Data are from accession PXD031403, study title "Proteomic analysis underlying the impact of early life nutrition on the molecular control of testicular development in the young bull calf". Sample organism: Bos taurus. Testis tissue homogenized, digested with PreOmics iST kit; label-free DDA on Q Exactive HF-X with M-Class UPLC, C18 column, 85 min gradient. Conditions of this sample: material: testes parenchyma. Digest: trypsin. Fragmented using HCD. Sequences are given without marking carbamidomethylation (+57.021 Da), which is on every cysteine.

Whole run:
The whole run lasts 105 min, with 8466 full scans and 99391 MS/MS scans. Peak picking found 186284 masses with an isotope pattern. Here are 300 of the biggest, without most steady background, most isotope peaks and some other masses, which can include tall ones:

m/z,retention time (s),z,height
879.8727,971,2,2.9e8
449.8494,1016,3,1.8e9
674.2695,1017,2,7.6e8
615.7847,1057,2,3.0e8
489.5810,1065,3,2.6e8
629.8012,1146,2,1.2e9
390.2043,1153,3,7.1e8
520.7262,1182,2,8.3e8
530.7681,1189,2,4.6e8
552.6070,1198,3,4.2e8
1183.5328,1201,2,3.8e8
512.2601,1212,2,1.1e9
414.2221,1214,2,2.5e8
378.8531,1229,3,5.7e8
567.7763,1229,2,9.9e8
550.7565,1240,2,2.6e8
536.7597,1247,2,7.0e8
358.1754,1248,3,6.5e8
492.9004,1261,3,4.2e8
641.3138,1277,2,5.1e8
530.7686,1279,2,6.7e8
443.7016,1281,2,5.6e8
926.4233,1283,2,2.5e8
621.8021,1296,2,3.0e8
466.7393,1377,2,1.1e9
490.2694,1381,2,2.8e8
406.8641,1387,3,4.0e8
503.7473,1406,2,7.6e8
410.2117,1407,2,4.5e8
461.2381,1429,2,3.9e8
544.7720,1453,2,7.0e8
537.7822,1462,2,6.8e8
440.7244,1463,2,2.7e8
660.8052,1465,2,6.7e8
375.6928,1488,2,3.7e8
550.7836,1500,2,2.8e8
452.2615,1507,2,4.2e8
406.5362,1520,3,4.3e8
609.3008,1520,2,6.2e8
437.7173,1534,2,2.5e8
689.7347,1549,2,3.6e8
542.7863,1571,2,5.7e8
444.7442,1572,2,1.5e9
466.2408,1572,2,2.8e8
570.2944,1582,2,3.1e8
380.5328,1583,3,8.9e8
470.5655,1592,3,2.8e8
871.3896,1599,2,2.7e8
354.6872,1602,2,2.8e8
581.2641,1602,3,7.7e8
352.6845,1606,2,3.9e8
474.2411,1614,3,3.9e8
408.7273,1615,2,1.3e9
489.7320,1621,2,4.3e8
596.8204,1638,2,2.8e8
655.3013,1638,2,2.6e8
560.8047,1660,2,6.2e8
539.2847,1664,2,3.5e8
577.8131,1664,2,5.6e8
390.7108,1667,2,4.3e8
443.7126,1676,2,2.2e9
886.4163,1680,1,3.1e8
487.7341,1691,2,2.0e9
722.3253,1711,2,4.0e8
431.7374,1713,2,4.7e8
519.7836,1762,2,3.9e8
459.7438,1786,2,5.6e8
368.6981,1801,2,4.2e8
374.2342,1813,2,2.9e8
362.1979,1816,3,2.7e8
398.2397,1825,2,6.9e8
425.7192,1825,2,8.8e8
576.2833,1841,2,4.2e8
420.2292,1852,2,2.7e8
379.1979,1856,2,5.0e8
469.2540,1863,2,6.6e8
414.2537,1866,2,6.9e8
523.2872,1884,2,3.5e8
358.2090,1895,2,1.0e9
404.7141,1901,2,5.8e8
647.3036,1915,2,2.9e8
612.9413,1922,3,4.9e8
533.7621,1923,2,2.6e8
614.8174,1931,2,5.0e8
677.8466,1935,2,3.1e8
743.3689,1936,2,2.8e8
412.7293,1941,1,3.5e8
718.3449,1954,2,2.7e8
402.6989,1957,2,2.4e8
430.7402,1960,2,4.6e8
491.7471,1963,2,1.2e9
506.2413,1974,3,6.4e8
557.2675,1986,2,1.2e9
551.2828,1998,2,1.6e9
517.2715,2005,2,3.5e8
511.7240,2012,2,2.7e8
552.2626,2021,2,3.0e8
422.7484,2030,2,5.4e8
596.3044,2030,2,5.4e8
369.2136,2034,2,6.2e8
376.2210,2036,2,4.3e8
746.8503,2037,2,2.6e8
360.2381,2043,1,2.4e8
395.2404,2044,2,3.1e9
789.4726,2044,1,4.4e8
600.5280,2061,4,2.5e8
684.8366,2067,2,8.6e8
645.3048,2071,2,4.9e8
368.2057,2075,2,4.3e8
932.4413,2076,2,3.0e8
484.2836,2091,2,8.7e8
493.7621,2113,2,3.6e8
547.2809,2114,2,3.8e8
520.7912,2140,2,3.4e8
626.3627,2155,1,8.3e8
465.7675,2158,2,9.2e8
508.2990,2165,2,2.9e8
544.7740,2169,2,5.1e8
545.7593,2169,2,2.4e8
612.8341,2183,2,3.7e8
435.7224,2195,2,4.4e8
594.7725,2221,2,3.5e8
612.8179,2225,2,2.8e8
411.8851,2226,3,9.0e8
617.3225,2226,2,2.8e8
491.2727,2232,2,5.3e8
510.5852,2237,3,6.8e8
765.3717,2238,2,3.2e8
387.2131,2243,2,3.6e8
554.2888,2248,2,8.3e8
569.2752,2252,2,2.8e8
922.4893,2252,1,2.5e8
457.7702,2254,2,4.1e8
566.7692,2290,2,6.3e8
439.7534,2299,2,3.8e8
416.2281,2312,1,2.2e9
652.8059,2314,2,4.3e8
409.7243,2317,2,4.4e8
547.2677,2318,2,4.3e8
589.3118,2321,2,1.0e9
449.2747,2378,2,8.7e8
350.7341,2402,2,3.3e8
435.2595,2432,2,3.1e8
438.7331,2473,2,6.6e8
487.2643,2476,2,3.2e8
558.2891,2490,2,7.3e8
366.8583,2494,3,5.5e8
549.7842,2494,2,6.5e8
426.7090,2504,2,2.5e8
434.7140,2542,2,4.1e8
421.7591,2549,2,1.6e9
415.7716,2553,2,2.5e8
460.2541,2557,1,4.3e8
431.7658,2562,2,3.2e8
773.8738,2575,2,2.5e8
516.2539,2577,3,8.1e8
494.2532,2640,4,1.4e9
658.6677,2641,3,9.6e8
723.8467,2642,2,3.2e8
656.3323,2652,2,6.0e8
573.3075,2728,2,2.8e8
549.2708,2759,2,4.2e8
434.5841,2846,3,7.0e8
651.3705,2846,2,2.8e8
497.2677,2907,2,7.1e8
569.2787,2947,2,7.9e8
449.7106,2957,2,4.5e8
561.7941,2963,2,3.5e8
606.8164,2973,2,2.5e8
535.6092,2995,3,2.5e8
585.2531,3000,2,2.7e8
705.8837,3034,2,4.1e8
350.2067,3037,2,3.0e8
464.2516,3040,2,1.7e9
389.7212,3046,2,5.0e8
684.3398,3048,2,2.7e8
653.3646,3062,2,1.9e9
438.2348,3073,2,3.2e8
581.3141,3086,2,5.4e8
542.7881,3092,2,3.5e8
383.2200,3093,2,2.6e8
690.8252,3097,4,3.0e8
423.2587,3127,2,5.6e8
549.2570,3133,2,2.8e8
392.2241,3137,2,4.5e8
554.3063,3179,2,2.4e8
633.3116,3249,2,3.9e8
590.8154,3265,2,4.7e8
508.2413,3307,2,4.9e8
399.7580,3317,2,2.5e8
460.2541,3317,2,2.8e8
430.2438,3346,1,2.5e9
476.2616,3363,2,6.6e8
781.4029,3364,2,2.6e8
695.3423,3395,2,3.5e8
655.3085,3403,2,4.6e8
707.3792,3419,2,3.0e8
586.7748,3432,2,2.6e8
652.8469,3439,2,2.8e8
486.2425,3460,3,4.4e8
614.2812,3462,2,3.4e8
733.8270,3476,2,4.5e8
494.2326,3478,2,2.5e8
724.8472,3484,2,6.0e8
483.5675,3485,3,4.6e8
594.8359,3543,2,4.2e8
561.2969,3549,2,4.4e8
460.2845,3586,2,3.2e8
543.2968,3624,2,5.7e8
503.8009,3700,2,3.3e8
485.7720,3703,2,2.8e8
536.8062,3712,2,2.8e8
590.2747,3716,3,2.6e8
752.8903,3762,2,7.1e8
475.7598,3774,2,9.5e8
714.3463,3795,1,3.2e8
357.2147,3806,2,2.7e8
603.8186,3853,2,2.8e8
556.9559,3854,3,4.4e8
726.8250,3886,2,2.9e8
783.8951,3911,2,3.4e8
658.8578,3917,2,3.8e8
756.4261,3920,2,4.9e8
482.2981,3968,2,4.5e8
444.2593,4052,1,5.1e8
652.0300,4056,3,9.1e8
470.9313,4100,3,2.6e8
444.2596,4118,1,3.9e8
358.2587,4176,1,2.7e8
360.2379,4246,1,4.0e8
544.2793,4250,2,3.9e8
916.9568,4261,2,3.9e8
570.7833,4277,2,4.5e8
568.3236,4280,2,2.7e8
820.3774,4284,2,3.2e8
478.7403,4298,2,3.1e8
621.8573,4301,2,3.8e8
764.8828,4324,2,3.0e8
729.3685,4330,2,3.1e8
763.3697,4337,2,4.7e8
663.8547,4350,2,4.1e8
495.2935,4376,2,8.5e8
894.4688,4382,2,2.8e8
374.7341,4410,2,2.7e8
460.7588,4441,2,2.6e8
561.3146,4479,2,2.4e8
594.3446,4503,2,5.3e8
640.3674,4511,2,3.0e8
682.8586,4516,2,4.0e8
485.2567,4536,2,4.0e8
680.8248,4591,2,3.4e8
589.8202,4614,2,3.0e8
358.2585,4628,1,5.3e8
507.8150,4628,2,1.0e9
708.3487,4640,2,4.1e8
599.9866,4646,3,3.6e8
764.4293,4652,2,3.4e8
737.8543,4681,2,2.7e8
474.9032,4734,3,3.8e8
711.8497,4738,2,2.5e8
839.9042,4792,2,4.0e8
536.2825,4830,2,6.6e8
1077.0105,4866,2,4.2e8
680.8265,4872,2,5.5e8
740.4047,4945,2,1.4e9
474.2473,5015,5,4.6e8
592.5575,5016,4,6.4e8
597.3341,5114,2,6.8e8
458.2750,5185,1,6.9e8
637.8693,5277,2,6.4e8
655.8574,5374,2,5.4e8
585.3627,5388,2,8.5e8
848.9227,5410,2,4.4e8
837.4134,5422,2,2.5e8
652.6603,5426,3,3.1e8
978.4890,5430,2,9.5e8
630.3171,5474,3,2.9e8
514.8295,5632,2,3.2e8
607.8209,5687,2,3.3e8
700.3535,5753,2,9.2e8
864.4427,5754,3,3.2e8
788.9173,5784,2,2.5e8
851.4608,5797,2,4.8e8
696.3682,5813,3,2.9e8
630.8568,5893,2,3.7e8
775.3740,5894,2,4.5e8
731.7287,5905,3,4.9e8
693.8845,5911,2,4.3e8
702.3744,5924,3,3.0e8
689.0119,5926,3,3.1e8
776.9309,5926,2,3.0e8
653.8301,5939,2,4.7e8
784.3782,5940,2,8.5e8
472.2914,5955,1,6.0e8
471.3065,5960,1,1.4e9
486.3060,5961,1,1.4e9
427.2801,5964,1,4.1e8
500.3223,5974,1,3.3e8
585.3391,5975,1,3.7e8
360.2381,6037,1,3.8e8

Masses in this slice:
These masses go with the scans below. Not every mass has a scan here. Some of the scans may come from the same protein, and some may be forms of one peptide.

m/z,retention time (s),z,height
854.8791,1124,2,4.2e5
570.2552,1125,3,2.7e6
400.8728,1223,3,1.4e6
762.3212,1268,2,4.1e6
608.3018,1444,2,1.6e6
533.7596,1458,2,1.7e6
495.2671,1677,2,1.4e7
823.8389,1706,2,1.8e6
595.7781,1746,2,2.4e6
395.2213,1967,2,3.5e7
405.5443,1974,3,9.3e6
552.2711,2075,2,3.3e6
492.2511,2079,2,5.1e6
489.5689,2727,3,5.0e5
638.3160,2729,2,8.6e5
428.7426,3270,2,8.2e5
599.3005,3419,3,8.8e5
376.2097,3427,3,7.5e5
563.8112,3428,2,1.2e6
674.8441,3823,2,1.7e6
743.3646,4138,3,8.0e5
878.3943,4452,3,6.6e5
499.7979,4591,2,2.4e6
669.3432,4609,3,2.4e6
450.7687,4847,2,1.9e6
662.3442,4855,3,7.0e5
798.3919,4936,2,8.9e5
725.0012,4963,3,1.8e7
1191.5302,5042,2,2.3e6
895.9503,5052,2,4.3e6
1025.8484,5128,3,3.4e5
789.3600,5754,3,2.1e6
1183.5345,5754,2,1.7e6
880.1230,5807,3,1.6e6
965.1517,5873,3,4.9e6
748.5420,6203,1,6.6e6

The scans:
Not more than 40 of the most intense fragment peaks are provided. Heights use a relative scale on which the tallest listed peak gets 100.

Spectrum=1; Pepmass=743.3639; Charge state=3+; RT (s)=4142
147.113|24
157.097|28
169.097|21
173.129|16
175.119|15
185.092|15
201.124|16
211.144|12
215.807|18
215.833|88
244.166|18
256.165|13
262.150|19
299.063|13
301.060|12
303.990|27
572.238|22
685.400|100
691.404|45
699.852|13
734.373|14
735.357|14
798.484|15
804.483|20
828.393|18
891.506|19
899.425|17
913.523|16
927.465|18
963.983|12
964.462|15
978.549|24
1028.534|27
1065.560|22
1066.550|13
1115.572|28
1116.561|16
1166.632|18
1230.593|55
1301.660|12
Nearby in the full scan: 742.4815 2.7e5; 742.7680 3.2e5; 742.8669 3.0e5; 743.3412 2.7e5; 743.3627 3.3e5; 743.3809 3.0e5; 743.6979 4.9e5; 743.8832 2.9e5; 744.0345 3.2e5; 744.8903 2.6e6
Peptide: VNNEDPFSSATSSSISSVAVTK with an M+1 precursor, fairly confident
Source protein: Epidermal growth factor receptor pathway substrate 15 (EPS15, A0A3Q1NM87)
Explained peaks:
y1: 147.113
y4-NH3++: 201.124
b5: 572.238
y7: 691.404
y8: 804.483
y9: 891.506
y10: 978.549
y11: 1065.560
y12: 1166.632

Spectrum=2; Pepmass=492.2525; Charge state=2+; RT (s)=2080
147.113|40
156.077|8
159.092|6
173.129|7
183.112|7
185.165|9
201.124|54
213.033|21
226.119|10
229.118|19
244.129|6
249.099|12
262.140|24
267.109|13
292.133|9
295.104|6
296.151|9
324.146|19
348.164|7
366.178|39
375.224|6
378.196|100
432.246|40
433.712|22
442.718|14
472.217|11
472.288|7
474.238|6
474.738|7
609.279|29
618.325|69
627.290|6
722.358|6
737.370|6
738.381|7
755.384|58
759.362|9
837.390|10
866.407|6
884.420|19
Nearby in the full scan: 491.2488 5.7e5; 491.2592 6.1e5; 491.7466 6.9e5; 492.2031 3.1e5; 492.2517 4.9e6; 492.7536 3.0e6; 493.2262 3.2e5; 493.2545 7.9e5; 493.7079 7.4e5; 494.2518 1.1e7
Peptide: VEHWGLDK, confident
Source protein: DQA protein (DQA, Q95109)
Explained peaks:
y1: 147.113
imm W: 159.092
a2: 201.124
b2: 229.118
y2-H2O: 244.129
int(EH-H2O): 249.099
y2: 262.140
int(EH): 267.109
int(HW-CO): 296.151
int(HW): 324.146
b3-H2O: 348.164
b3: 366.178
y3: 375.224
y6++: 378.196
y4: 432.246
y7-H2O++: 433.712
y7++: 442.718
int(WGLD): 472.217
b5: 609.279
y5: 618.325
b6: 722.358
y6-H2O: 737.370
y6: 755.384
b7: 837.390
y7: 884.420

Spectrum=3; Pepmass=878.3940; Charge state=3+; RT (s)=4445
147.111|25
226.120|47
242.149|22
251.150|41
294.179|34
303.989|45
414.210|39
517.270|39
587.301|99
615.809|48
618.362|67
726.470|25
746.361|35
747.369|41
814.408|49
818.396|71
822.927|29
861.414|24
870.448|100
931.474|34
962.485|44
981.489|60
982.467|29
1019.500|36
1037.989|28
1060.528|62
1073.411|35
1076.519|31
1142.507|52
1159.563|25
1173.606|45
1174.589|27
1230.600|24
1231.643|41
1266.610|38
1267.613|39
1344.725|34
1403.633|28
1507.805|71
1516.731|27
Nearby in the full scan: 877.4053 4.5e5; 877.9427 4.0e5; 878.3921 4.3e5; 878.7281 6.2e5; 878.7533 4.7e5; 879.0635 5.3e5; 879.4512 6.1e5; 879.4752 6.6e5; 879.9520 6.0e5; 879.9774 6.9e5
Peptide: VFEAM(+15.99)NSYDLGCGPGGGDTAPQVFK, fairly confident
Source protein: Complement C4 (C4, P01030)
Explained peaks:
y1: 147.111
y2: 294.179
y12++: 587.301
y13++: 615.809
y5: 618.362
y9: 962.485
y10: 1019.500
b9: 1073.411
y11: 1076.519
y12: 1173.606
y13: 1230.600

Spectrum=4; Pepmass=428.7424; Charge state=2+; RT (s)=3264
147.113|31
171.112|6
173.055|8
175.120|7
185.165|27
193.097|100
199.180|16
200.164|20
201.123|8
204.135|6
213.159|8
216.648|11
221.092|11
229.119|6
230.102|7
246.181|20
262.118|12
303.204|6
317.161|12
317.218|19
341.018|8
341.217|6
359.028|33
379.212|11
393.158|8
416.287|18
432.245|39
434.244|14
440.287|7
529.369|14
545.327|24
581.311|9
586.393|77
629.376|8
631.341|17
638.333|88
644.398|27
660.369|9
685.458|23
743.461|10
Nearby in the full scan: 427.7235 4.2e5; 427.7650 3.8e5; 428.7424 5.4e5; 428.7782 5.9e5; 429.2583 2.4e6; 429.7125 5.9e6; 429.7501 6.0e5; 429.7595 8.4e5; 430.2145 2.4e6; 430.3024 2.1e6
Peptide: (-17.03)-QSLEVVAK, fairly confident
Source protein: Exportin-6 (XPO6, F1MI29)
Explained peaks:
y1: 147.113
y2-NH3: 201.123
y3: 317.218
y4: 416.287
y5: 545.327

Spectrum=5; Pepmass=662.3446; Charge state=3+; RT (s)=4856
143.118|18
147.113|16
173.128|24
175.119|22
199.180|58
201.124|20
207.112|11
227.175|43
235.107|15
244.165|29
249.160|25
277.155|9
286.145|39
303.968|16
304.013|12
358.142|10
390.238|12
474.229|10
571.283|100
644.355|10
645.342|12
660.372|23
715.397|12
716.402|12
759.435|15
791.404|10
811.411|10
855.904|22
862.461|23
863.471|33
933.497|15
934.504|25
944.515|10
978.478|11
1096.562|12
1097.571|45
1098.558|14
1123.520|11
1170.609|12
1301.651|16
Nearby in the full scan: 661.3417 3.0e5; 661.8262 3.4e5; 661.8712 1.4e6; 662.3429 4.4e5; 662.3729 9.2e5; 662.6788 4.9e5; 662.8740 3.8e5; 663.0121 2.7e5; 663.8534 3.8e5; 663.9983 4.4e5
Peptide: GIDPPHILTPEMIPPSDR, fairly confident
Source protein: Epidermal growth factor receptor pathway substrate 15 (EPS15, A0A3Q1NM87)
Explained peaks:
a2: 143.118
y1: 175.119
int(PEM): 358.142
y4: 474.229
y5: 571.283
b9: 944.515
b11: 1170.609
b12: 1301.651
Probably co-isolated: LLYAFAEATVPK/2 at m/z 661.87, with y1 147.113, b2 227.175, y2 244.165, b3 390.238, y6 644.355, y7 715.397, y8 862.461, y9 933.497, y10 1096.562

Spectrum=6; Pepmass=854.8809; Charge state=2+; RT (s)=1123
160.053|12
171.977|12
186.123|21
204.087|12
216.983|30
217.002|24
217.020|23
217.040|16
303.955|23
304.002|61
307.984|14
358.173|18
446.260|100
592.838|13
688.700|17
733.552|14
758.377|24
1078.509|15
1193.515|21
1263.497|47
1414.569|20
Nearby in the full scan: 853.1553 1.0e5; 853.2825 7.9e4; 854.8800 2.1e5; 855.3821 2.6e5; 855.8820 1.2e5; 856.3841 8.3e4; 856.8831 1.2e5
Peptide: GKGDSADTDDVSDPTTK, fairly confident
Source protein: Carboxypeptidase D (CPD, E1BLR9)
Explained peaks:
b2: 186.123
b4: 358.173
y4: 446.260
y11: 1193.515
b13: 1263.497

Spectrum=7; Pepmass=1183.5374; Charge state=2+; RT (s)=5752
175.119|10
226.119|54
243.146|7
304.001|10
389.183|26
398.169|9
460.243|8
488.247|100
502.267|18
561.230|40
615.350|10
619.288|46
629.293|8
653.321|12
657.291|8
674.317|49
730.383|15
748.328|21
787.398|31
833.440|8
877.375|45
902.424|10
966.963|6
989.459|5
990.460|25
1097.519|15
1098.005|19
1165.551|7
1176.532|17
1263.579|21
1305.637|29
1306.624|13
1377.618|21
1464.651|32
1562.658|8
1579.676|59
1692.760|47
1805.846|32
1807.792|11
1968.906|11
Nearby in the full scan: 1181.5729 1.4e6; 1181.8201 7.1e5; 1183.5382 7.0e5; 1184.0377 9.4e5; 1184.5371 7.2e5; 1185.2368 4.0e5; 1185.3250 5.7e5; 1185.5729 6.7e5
Peptide: GDPQYLLDSNSWIEEMPSER, confident
Source protein: Complement C4 (C4, P01030)
Explained peaks:
y1: 175.119
int(PQ): 226.119
int(PQY): 389.183
b4: 398.169
y4: 488.247
int(PQYL): 502.267
b5: 561.230
int(PQYLL): 615.350
y5: 619.288
b6-NH3: 657.291
b6: 674.317
int(PQYLLD): 730.383
y6: 748.328
b7: 787.398
y7: 877.375
b8: 902.424
b9: 989.459
y8: 990.460
y18++: 1097.519
y9: 1176.532
y10: 1263.579
y11: 1377.618
y12: 1464.651
y13-NH3: 1562.658
y13: 1579.676
y14: 1692.760
y15: 1805.846
y16: 1968.906

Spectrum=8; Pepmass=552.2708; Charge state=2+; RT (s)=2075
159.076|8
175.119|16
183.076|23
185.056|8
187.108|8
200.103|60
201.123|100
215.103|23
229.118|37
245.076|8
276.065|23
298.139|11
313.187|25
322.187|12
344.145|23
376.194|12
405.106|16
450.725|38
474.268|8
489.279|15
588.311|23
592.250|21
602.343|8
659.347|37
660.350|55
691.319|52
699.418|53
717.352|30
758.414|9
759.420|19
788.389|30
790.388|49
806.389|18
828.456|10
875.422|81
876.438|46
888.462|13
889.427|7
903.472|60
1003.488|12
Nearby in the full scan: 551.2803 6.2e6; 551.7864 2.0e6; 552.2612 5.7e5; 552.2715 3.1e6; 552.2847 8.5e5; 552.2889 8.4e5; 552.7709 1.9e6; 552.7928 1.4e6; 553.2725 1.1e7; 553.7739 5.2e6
Peptide: DLSAENGLER, confident
Source protein: Carboxypeptidase D (CPD, E1BLR9)
Explained peaks:
y1: 175.119
a2: 201.123
b2: 229.118
b3-H2O: 298.139
y4: 474.268
y5: 588.311
y6: 717.352
y7: 788.389
y8: 875.422
Probably co-isolated: CDEPILSNR/2 at m/z 552.26, with b2 276.065, y3 376.194, b3 405.106, y4 489.279, y6 699.418, y7 828.456

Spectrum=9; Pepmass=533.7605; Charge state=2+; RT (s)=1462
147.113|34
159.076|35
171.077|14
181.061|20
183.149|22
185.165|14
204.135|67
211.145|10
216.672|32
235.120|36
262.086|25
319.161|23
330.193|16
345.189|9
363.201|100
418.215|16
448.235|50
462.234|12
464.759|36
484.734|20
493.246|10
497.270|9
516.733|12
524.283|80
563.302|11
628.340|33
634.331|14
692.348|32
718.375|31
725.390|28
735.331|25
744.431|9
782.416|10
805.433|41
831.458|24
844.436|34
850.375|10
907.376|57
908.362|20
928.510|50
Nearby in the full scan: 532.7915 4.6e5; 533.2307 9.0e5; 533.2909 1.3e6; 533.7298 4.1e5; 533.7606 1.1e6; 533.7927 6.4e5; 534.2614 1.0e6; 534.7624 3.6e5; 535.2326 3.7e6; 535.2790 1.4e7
Peptide: NM(+15.99)LEETSVK, fairly confident
Source protein: Epidermal growth factor receptor pathway substrate 15 (EPS15, A0A3Q1NM87)
Explained peaks:
y1: 147.113
b2: 262.086
y5: 563.302
y6: 692.348
y7: 805.433
Probably co-isolated: HPITNAIDGK/2 at m/z 533.29, with y2 204.135, b2 235.120, y3 319.161, b6 634.331, y7 718.375, y8 831.458, y9 928.510

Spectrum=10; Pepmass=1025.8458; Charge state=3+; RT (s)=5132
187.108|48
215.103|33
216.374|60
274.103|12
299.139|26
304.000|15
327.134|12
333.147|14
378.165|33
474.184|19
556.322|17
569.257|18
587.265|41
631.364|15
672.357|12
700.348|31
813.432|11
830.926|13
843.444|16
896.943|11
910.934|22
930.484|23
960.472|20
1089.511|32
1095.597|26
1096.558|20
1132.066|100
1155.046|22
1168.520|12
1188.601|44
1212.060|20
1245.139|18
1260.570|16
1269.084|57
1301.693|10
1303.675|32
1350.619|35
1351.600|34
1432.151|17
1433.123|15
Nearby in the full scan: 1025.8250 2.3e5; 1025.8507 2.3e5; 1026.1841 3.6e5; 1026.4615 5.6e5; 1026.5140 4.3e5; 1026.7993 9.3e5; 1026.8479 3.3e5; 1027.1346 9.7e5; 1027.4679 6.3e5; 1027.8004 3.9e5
Peptide: SGEEALIIPPDAVAVDCKDPDEVVPVGQR, fairly confident
Source protein: Integral membrane protein 2 (ITM2B, F1N026)
Explained peaks:
b3: 274.103
b5: 474.184
y5: 556.322
b6-H2O: 569.257
b6: 587.265
a7: 672.357
b7: 700.348
b8: 813.432
y10: 1095.597
y21++: 1132.066
y22++: 1188.601
y23++: 1245.139
y24++: 1301.693

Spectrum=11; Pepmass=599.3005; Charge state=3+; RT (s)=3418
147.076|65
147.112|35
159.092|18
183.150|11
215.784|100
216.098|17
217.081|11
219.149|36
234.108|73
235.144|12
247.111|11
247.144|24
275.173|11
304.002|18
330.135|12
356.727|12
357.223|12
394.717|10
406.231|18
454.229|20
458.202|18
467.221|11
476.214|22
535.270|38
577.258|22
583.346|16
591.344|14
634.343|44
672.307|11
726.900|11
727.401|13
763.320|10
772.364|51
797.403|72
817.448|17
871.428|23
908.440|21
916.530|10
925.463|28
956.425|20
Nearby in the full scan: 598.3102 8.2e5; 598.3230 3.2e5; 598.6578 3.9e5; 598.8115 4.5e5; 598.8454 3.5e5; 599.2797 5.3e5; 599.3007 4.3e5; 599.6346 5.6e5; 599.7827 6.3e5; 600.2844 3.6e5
Peptide: AKAEEWGVQYVETSAK, fairly confident
Source protein: small monomeric GTPase (RALB, F6PWS3)
Explained peaks:
y1: 147.112
imm W: 159.092
y4: 406.231
y8-H2O++: 454.229
y5: 535.270
y6: 634.343
b7: 772.364
y7: 797.403
b8: 871.428
y8-NH3: 908.440
y8: 925.463

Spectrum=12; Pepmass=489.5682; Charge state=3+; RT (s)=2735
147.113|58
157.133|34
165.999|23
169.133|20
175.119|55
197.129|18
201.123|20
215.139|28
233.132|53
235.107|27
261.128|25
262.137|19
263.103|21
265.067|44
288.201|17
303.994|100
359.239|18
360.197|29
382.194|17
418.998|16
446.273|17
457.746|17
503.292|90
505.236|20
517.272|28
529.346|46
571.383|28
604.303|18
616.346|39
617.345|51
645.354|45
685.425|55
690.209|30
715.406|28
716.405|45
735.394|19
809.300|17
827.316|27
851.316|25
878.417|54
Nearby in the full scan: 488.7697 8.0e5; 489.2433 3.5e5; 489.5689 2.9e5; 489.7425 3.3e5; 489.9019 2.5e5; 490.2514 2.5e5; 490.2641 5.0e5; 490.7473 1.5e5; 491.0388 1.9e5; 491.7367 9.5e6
Peptide: YYHEEELGSALR, confident
Source protein: Carboxypeptidase D (CPD, E1BLR9)
Explained peaks:
y1: 175.119
y2: 288.201
y3: 359.239
y4: 446.273
y5: 503.292
b6: 851.316

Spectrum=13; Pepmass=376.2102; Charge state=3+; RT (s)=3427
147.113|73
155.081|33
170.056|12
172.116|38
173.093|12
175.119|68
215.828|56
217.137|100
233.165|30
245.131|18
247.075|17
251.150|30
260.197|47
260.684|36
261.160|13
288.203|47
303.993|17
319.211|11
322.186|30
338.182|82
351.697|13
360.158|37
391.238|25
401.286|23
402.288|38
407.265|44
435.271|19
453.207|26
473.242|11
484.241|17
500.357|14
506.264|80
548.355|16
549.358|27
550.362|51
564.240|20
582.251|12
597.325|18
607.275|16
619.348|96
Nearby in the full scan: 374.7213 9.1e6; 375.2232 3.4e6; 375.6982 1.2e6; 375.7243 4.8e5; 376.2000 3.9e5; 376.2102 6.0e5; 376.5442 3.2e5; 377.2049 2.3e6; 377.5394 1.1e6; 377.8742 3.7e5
Peptide: AKYDEIFLK, fairly confident
Source protein: Epidermal growth factor receptor pathway substrate 15 (EPS15, A0A3Q1NM87)
Explained peaks:
y1: 147.113
y2: 260.197
y3: 407.265
b5: 607.275
Probably co-isolated: ALHLLEDYR/3 at m/z 377.21, with y1 175.119, b3 322.186, y2 338.182, b4 435.271, y3 453.207, b5 548.355, y4 582.251

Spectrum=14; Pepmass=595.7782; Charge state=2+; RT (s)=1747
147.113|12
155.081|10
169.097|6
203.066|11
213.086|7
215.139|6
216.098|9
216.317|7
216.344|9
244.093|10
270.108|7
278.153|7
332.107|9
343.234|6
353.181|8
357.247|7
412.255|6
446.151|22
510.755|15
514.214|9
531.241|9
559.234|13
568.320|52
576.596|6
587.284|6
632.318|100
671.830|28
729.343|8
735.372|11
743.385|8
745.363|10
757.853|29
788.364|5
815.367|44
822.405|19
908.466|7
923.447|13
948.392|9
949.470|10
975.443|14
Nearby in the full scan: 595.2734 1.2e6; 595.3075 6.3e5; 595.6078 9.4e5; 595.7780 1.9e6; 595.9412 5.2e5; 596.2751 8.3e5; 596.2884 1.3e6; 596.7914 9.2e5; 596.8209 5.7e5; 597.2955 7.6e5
Peptide: SDENIPGGVM(+15.99)R, fairly confident
Source protein: Carboxypeptidase D (CPD, E1BLR9)
Explained peaks:
b2: 203.066
b3: 332.107
b4: 446.151
a5: 531.241
b5: 559.234
y6-CH4SO: 568.320
y6: 632.318

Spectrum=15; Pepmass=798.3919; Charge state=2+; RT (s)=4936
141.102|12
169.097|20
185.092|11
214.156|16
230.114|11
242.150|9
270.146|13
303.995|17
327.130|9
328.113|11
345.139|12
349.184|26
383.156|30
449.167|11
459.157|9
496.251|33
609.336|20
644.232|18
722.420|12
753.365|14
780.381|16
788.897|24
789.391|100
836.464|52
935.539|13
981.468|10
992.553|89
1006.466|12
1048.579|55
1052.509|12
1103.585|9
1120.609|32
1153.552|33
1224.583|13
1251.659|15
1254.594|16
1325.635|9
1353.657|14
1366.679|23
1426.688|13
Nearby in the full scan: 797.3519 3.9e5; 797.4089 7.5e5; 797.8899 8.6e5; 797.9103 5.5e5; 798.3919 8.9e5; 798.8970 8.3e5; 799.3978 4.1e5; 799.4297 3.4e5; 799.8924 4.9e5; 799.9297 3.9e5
Peptide: QTDMQGVNLLFSSR, fairly confident
Source protein: Complement C4 (C4, P01030)
Explained peaks:
b2: 230.114
b3-H2O: 327.130
b3-NH3: 328.113
b3: 345.139
y3: 349.184
b4-NH3: 459.157
y4: 496.251
y5: 609.336
b6-NH3: 644.232
y6: 722.420
p-H2O++: 789.391
y7: 836.464
y8: 935.539
y9: 992.553
y10-NH3: 1103.585
y10: 1120.609
y11: 1251.659
y12: 1366.679

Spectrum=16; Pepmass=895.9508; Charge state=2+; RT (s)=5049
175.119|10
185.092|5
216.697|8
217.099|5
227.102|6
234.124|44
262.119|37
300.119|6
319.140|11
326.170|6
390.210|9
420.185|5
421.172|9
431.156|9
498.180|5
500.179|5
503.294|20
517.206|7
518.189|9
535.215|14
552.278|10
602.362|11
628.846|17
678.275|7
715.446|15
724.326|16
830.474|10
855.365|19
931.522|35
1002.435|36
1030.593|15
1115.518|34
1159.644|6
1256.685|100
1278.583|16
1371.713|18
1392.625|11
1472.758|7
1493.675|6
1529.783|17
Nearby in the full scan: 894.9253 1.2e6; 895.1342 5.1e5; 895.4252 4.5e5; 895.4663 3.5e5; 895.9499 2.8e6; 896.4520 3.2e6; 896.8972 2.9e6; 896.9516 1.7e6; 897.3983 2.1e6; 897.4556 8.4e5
Peptide: NFGTDPEVTDLVLNTR, confident
Source protein: Carboxypeptidase D (CPD, E1BLR9)
Explained peaks:
y1: 175.119
int(PE): 227.102
a2: 234.124
b2: 262.119
b3: 319.140
int(PEV): 326.170
y3: 390.210
b4: 420.185
int(FGTD): 421.172
y4: 503.294
b5-H2O: 517.206
b5-NH3: 518.189
b5: 535.215
y5: 602.362
y11++: 628.846
y6: 715.446
y7: 830.474
y8: 931.522
y9: 1030.593
y11: 1256.685
y12: 1371.713
y13: 1472.758
y14: 1529.783

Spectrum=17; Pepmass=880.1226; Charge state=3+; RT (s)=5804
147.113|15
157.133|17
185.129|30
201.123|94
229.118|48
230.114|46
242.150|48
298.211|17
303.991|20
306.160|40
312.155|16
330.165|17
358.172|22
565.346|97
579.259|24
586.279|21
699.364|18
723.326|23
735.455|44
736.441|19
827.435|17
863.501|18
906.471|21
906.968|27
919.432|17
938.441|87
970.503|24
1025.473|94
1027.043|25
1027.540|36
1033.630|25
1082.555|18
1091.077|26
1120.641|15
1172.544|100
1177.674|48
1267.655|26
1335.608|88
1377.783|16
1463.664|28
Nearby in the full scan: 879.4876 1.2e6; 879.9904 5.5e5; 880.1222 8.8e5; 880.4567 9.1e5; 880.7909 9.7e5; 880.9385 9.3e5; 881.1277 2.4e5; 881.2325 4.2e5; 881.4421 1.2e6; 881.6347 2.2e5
Peptide: DITQQLQ(+0.98)TTCASLGSGLQGLPAHIK, tentative
Source protein: Perilipin (PLIN3, Q3SX32), if the peptide is right
Explained peaks:
y1: 147.113
a2: 201.123
b2: 229.118
int(TQ): 230.114
int(QL): 242.150
b3-H2O: 312.155
b3: 330.165
int(TQQ): 358.172
y5: 565.346
b5: 586.279
b6: 699.364
y7: 735.455
y8: 863.501
y19++: 970.503
y20++: 1027.043
y20++ M+1: 1027.540
y10: 1033.630
y21-NH3++: 1082.555
y21++: 1091.077
y11: 1120.641
b10-H2O: 1172.544
y12: 1177.674
y14: 1377.783

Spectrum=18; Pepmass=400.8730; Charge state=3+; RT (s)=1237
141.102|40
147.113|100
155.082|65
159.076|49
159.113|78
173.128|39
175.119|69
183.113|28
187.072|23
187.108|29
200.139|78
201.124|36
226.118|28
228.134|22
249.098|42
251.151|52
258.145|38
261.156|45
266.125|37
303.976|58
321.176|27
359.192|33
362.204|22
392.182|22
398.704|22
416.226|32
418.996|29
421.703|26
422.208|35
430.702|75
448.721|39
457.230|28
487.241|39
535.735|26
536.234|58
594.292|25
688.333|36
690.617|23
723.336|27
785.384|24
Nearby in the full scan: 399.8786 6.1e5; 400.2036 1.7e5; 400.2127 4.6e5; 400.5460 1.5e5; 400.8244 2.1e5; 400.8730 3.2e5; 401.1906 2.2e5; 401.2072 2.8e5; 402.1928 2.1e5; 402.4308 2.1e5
Peptide: NIIHETQM(+15.99)AK, confident
Source protein: Tetratricopeptide repeat domain 17 (TTC17, A0A3Q1LXK3)
Explained peaks:
y1: 147.113
a2: 200.139
y2-NH3: 201.124
b2: 228.134
y7-CH4SO++: 398.704
y7++: 430.702
y8++: 487.241
y5: 594.292
y6: 723.336

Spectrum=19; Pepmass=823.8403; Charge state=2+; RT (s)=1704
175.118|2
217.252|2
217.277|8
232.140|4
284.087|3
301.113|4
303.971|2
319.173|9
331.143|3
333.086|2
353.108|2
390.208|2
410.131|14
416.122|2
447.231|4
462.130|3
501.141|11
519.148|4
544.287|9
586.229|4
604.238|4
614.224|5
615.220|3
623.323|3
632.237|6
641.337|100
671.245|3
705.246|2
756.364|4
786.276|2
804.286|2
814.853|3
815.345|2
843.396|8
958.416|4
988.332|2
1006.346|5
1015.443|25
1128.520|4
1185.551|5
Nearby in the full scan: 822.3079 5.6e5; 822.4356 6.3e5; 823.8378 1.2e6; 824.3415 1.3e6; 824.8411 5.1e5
Peptide: EGDCGLGDSDPPGASGR, confident
Source protein: Carboxypeptidase D (CPD, E1BLR9)
Explained peaks:
y1: 175.118
y2: 232.140
b3-H2O: 284.087
y3: 319.173
int(CGL): 331.143
int(GDC): 333.086
y4: 390.208
y5: 447.231
b4: 462.130
b5-H2O: 501.141
b5: 519.148
y6: 544.287
a6: 604.238
b6-H2O: 614.224
y7-H2O: 623.323
b6: 632.237
y7: 641.337
b7-H2O: 671.245
y8: 756.364
b8-H2O: 786.276
b8: 804.286
y9: 843.396
y10: 958.416
b10-H2O: 988.332
b10: 1006.346
y11: 1015.443
y12: 1128.520
y13: 1185.551

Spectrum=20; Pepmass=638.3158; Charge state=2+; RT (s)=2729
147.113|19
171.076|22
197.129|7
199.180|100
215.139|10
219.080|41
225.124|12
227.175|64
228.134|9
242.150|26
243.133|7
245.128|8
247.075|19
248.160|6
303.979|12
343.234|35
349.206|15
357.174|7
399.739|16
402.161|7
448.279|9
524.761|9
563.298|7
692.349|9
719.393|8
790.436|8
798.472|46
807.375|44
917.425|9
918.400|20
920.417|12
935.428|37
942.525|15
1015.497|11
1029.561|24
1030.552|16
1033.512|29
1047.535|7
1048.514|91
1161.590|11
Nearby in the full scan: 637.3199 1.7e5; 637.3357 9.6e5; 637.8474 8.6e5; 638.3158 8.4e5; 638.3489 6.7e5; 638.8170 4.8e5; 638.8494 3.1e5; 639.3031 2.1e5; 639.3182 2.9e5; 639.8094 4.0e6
Peptide: DMSGSPASSIPVK, fairly confident
Source protein: Complement C4 (C4, P01030)
Explained peaks:
y1: 147.113
a2: 219.080
b2: 247.075
y3: 343.234
y8++: 399.739
y8: 798.472
y10: 942.525
y11: 1029.561

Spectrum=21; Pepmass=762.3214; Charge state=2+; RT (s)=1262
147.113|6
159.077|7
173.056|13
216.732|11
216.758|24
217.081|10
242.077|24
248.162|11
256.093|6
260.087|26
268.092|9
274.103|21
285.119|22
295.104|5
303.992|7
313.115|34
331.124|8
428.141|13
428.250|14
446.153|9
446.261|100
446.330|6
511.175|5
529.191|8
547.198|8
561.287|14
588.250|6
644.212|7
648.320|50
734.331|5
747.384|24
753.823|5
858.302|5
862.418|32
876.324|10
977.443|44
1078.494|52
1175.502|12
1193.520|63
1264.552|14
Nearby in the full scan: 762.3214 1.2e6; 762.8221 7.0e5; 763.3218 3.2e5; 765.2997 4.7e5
Compared with scan 6, the neutral mass is about 185.12 Da lighter. Shared peaks include scan 6's y4 and y11. Shifted by that mass: scan 6's b4 to 173.056 (b2 here).
Peptide: GDSADTDDVSDPTTK, confident
Source protein: Carboxypeptidase D (CPD, E1BLR9)
Explained peaks:
y1: 147.113
int(SA): 159.077
b2: 173.056
int(DT): 217.081
b3-H2O: 242.077
y2: 248.162
int(DSA-H2O): 256.093
b3: 260.087
int(DSA): 274.103
b4-H2O: 313.115
b4: 331.124
b5-H2O: 428.141
y4-H2O: 428.250
b5: 446.153
y4: 446.261
b6-H2O: 529.191
b6: 547.198
y5: 561.287
y11-H2O++: 588.250
b7-H2O: 644.212
y6: 648.320
y7: 747.384
b9-H2O: 858.302
y8: 862.418
b9: 876.324
y9: 977.443
y10: 1078.494
y11-H2O: 1175.502
y11: 1193.520
y12: 1264.552

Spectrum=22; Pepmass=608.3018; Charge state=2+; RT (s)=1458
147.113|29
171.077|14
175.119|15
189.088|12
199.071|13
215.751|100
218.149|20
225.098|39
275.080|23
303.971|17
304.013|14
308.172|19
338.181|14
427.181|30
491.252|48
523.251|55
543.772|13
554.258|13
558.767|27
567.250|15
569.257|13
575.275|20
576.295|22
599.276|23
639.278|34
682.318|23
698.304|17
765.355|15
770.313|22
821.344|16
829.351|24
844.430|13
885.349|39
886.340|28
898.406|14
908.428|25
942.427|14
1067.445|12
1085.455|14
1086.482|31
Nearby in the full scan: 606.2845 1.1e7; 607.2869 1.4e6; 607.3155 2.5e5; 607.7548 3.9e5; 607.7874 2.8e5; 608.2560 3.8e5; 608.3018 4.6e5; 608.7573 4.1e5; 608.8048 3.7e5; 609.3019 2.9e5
Peptide: VAHNNLMAM(+15.99)AK, tentative; alternatively VAHNNLM(+15.99)AMAK, tentative
Source protein: Complement C4 (C4, P01030)
Explained peaks (best match):
y1: 147.113
y2: 218.149
b3: 308.172
y9-CH4SO++: 491.252
y9++: 523.251
y10++: 558.767
y8-CH4SO: 844.430
y8: 908.428
Probably co-isolated: ESIDMGM(+15.99)NSSK/2 at m/z 607.76, with y6 639.278, y7 770.313, y8 885.349, y10 1085.455

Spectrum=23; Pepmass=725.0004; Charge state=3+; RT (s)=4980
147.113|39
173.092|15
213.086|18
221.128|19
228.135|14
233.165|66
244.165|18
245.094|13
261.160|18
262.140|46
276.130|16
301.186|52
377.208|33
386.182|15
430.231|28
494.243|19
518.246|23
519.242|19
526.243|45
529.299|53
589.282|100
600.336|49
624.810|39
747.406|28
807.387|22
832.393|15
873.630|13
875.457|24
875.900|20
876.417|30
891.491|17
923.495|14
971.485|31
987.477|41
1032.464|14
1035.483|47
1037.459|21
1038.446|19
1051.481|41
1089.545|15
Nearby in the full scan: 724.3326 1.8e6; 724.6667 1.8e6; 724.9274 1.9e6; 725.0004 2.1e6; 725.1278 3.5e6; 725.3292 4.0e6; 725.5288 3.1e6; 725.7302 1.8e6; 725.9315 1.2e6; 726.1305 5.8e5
Peptide: none found

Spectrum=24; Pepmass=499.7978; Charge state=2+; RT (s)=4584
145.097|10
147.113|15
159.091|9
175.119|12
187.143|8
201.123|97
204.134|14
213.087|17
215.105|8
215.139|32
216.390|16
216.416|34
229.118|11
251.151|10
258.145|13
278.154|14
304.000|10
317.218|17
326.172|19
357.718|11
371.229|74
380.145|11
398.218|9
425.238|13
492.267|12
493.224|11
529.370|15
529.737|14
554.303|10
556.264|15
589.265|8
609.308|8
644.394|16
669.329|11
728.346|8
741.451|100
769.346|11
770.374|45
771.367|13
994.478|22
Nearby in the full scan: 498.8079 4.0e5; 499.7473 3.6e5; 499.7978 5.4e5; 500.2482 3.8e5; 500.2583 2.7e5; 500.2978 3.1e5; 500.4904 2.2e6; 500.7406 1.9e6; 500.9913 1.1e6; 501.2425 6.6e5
Peptide: SGLPDLVLGK, confident
Source protein: Epidermal growth factor receptor pathway substrate 15 (EPS15, A0A3Q1NM87)
Explained peaks:
y1: 147.113
y2: 204.134
b3: 258.145
y3: 317.218
int(LPD): 326.172
y7++: 371.229
int(PDLV): 425.238
y5: 529.370
y6: 644.394
y7: 741.451

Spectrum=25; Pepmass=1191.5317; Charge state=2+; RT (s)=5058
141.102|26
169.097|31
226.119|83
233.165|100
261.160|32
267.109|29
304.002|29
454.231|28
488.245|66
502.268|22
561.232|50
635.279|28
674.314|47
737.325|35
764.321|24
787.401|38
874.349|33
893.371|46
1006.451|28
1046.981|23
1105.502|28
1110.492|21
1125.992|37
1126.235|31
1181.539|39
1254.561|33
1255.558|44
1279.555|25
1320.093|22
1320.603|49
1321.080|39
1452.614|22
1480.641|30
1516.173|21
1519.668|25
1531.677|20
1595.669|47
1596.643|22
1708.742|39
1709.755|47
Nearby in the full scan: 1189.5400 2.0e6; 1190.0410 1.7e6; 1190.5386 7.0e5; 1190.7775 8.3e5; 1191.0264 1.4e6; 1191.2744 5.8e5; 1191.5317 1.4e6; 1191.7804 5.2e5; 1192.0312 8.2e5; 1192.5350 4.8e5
Relative to scan 7, this peptide measures about 15.99 Da heavier. The peaks in common include that scan's b5, b6, b7 and y4. Moved by the same mass: scan 7's y5 to 635.279, y6 to 764.321, y7 to 893.371, y8 to 1006.451, y10 to 1279.555.
Peptide: GDPQYLLDSNSWIEEM(+15.99)PSER, confident
Source protein: Complement C4 (C4, P01030)
Explained peaks:
y4: 488.245
int(PQYL): 502.268
b5: 561.232
y5: 635.279
b6: 674.314
y6: 764.321
b7: 787.401
y7: 893.371
y8: 1006.451
y18++: 1105.502
y10: 1279.555
y12: 1480.641
y13: 1595.669
y14: 1708.742
y14 M+1: 1709.755

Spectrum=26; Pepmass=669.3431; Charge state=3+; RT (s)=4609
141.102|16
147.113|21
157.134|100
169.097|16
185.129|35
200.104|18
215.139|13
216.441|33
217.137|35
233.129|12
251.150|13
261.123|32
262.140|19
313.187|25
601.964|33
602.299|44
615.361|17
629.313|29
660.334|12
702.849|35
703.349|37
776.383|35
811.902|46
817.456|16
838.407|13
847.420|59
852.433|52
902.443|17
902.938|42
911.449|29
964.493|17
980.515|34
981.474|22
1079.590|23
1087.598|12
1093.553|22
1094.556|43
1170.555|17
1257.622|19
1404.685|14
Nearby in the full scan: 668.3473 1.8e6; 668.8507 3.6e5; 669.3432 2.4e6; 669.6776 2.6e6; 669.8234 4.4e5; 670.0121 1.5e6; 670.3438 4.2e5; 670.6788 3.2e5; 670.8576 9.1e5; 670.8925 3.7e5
Peptide: AIQAAFFYLEPRHAEDK, confident
Source protein: Alpha-1-acid glycoprotein (ORM1, Q3SZR3)
Explained peaks:
y1: 147.113
a2: 157.134
b2: 185.129
int(QA): 200.104
y2: 262.140
b3: 313.187
y10++: 629.313
y11++: 702.849
y11++ M+1: 703.349
y12++: 776.383
y13++: 811.902
y14-H2O++: 838.407
y14++: 847.420
y7: 852.433
y15-H2O++: 902.443
y15-NH3++: 902.938
y15++: 911.449
y8: 981.474
y9: 1094.556
y10: 1257.622
y11: 1404.685

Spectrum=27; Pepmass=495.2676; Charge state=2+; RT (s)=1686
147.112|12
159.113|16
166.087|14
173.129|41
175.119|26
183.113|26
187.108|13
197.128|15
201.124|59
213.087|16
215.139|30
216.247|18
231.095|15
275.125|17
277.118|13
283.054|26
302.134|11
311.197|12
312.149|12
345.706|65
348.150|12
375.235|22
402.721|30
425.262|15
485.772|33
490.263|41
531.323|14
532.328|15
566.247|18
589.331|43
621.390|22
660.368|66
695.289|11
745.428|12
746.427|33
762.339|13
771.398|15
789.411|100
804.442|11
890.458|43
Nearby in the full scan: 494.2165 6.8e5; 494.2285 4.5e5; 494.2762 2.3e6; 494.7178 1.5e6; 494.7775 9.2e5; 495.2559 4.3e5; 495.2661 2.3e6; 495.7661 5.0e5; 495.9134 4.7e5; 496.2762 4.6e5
Peptide: VTEAVDVTR, confident
Source protein: Perilipin (PLIN3, Q3SX32)
Explained peaks:
a2: 173.129
y1: 175.119
b2-H2O: 183.113
b2: 201.124
int(TEA): 302.134
y3: 375.235
y4: 490.263
y5: 589.331
y6: 660.368
y7-H2O: 771.398
y7: 789.411
y8: 890.458

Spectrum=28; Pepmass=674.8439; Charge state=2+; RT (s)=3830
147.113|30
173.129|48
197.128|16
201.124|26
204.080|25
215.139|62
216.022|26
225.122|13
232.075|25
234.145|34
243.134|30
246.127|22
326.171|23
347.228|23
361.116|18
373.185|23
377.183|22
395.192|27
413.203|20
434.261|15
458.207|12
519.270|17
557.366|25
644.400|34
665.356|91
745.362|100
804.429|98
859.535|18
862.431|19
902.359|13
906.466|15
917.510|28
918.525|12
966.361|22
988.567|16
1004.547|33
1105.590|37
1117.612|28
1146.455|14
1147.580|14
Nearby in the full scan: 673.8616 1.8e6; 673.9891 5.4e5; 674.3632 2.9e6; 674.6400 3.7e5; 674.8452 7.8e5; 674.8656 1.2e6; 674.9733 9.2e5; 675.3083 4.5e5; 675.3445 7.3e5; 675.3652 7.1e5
Peptide: CAEEAQLISSLK, confident
Source protein: Epidermal growth factor receptor pathway substrate 15 (EPS15, A0A3Q1NM87)
Explained peaks:
y1: 147.113
a2: 204.080
b2: 232.075
y3: 347.228
b3: 361.116
y4: 434.261
y9: 988.567
y10: 1117.612

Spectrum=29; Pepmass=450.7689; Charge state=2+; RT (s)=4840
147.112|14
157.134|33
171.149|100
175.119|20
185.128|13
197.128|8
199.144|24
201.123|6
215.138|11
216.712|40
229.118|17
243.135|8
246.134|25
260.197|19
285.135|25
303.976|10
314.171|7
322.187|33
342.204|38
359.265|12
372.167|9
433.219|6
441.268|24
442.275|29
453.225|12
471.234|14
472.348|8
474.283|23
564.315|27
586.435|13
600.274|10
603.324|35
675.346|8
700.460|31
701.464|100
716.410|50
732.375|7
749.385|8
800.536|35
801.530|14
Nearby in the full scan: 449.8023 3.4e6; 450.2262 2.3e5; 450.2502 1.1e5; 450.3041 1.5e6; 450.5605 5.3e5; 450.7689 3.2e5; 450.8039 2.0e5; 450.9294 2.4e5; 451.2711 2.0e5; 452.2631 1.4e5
Peptide: ALIEWIR, leaning
Source protein: Carboxypeptidase D (CPD, E1BLR9), if the peptide is right
Explained peaks:
a2: 157.134
y1: 175.119
b2: 185.128
y3: 474.283
y4: 603.324
y5: 716.410
Probably co-isolated: HFSVEGQLEFR/3 at m/z 450.23, with b2 285.135, y2 322.187, b3 372.167, b4 471.234, y4 564.315, b5 600.274

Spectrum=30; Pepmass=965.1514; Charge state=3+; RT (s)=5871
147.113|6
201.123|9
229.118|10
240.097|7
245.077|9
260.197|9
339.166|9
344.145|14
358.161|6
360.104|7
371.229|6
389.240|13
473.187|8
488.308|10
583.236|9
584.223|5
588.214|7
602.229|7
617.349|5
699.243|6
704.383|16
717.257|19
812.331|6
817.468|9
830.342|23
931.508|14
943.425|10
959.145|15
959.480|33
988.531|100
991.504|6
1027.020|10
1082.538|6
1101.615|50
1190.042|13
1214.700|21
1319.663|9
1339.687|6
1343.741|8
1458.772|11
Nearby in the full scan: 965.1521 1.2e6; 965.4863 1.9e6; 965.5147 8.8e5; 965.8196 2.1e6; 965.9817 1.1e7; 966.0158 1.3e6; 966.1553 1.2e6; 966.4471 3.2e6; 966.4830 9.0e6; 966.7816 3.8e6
Peptide: QQVEDLQATFSGIHSFQDLSSSVLTR, tentative
Source protein: Perilipin (PLIN3, Q3SX32), if the peptide is right
Explained peaks:
b2-NH3: 240.097
b3-NH3: 339.166
b5-NH3: 583.236
p-H2O+++: 959.145
p-NH3+++: 959.480
y18++: 991.504
y19++: 1027.020
y20-NH3++: 1082.538
y12: 1339.687

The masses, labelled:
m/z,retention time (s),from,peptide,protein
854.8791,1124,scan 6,GKGDSADTDDVSDPTTK,CPD
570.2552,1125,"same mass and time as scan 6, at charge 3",GKGDSADTDDVSDPTTK,CPD
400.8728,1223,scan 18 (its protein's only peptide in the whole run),NIIHETQM(+15.99)AK,TTC17 (rests on one peptide)
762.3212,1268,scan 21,GDSADTDDVSDPTTK,CPD
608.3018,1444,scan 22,VAHNNLMAM(+15.99)AK (site uncertain),C4
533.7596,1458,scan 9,NM(+15.99)LEETSVK,EPS15
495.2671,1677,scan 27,VTEAVDVTR,PLIN3
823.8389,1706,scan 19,EGDCGLGDSDPPGASGR,CPD
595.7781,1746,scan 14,SDENIPGGVM(+15.99)R,CPD
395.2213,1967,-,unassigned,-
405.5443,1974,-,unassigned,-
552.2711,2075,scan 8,DLSAENGLER,CPD
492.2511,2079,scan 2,VEHWGLDK,DQA
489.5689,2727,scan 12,YYHEEELGSALR,CPD
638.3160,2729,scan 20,DMSGSPASSIPVK,C4
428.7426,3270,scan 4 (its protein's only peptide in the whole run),(-17.03)-QSLEVVAK,XPO6 (rests on one peptide)
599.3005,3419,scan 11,AKAEEWGVQYVETSAK,RALB
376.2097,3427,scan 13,AKYDEIFLK,EPS15
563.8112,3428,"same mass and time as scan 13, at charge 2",AKYDEIFLK,EPS15
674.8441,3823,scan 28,CAEEAQLISSLK,EPS15
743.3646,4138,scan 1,VNNEDPFSSATSSSISSVAVTK with an M+1 precursor,EPS15
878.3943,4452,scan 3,VFEAM(+15.99)NSYDLGCGPGGGDTAPQVFK,C4
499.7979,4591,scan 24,SGLPDLVLGK,EPS15
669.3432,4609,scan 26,AIQAAFFYLEPRHAEDK,ORM1
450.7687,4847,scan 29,ALIEWIR (uncertain),"CPD, if the peptide is right"
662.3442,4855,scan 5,GIDPPHILTPEMIPPSDR,EPS15
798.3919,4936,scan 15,QTDMQGVNLLFSSR,C4
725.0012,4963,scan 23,unassigned,-
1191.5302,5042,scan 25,GDPQYLLDSNSWIEEM(+15.99)PSER,C4
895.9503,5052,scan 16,NFGTDPEVTDLVLNTR,CPD
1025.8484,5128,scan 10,SGEEALIIPPDAVAVDCKDPDEVVPVGQR,ITM2B
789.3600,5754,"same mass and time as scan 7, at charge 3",GDPQYLLDSNSWIEEMPSER,C4
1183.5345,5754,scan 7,GDPQYLLDSNSWIEEMPSER,C4
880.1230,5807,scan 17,DITQQLQ(+0.98)TTCASLGSGLQGLPAHIK (only a guess),"PLIN3, if the peptide is right"
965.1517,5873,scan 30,QQVEDLQATFSGIHSFQDLSSSVLTR (uncertain),"PLIN3, if the peptide is right"
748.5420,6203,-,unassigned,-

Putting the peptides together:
- Scans 1, 5, 9, 13, 24 and 28: 6 peptides of Epidermal growth factor receptor pathway substrate 15 (EPS15, A0A3Q1NM87). These scans cover residues 46-55, 247-255, 317-334, 440-451 and 768-798 of its 931 residues.
- Scans 3, 7, 15, 20, 22 and 25: 5 peptides of Complement C4 (C4, P01030). These scans cover residues 123-136, 391-403, 622-646, 1209-1219 and 1694-1713 of its 1741 residues.
- Scans 6, 8, 12, 14, 16, 19 and 21: 7 peptides of Carboxypeptidase D (CPD, E1BLR9). These scans cover residues 62-73, 191-207, 583-598, 883-899, 907-916 and 1141-1151 of its 1377 residues. Scan 29 may belong here too.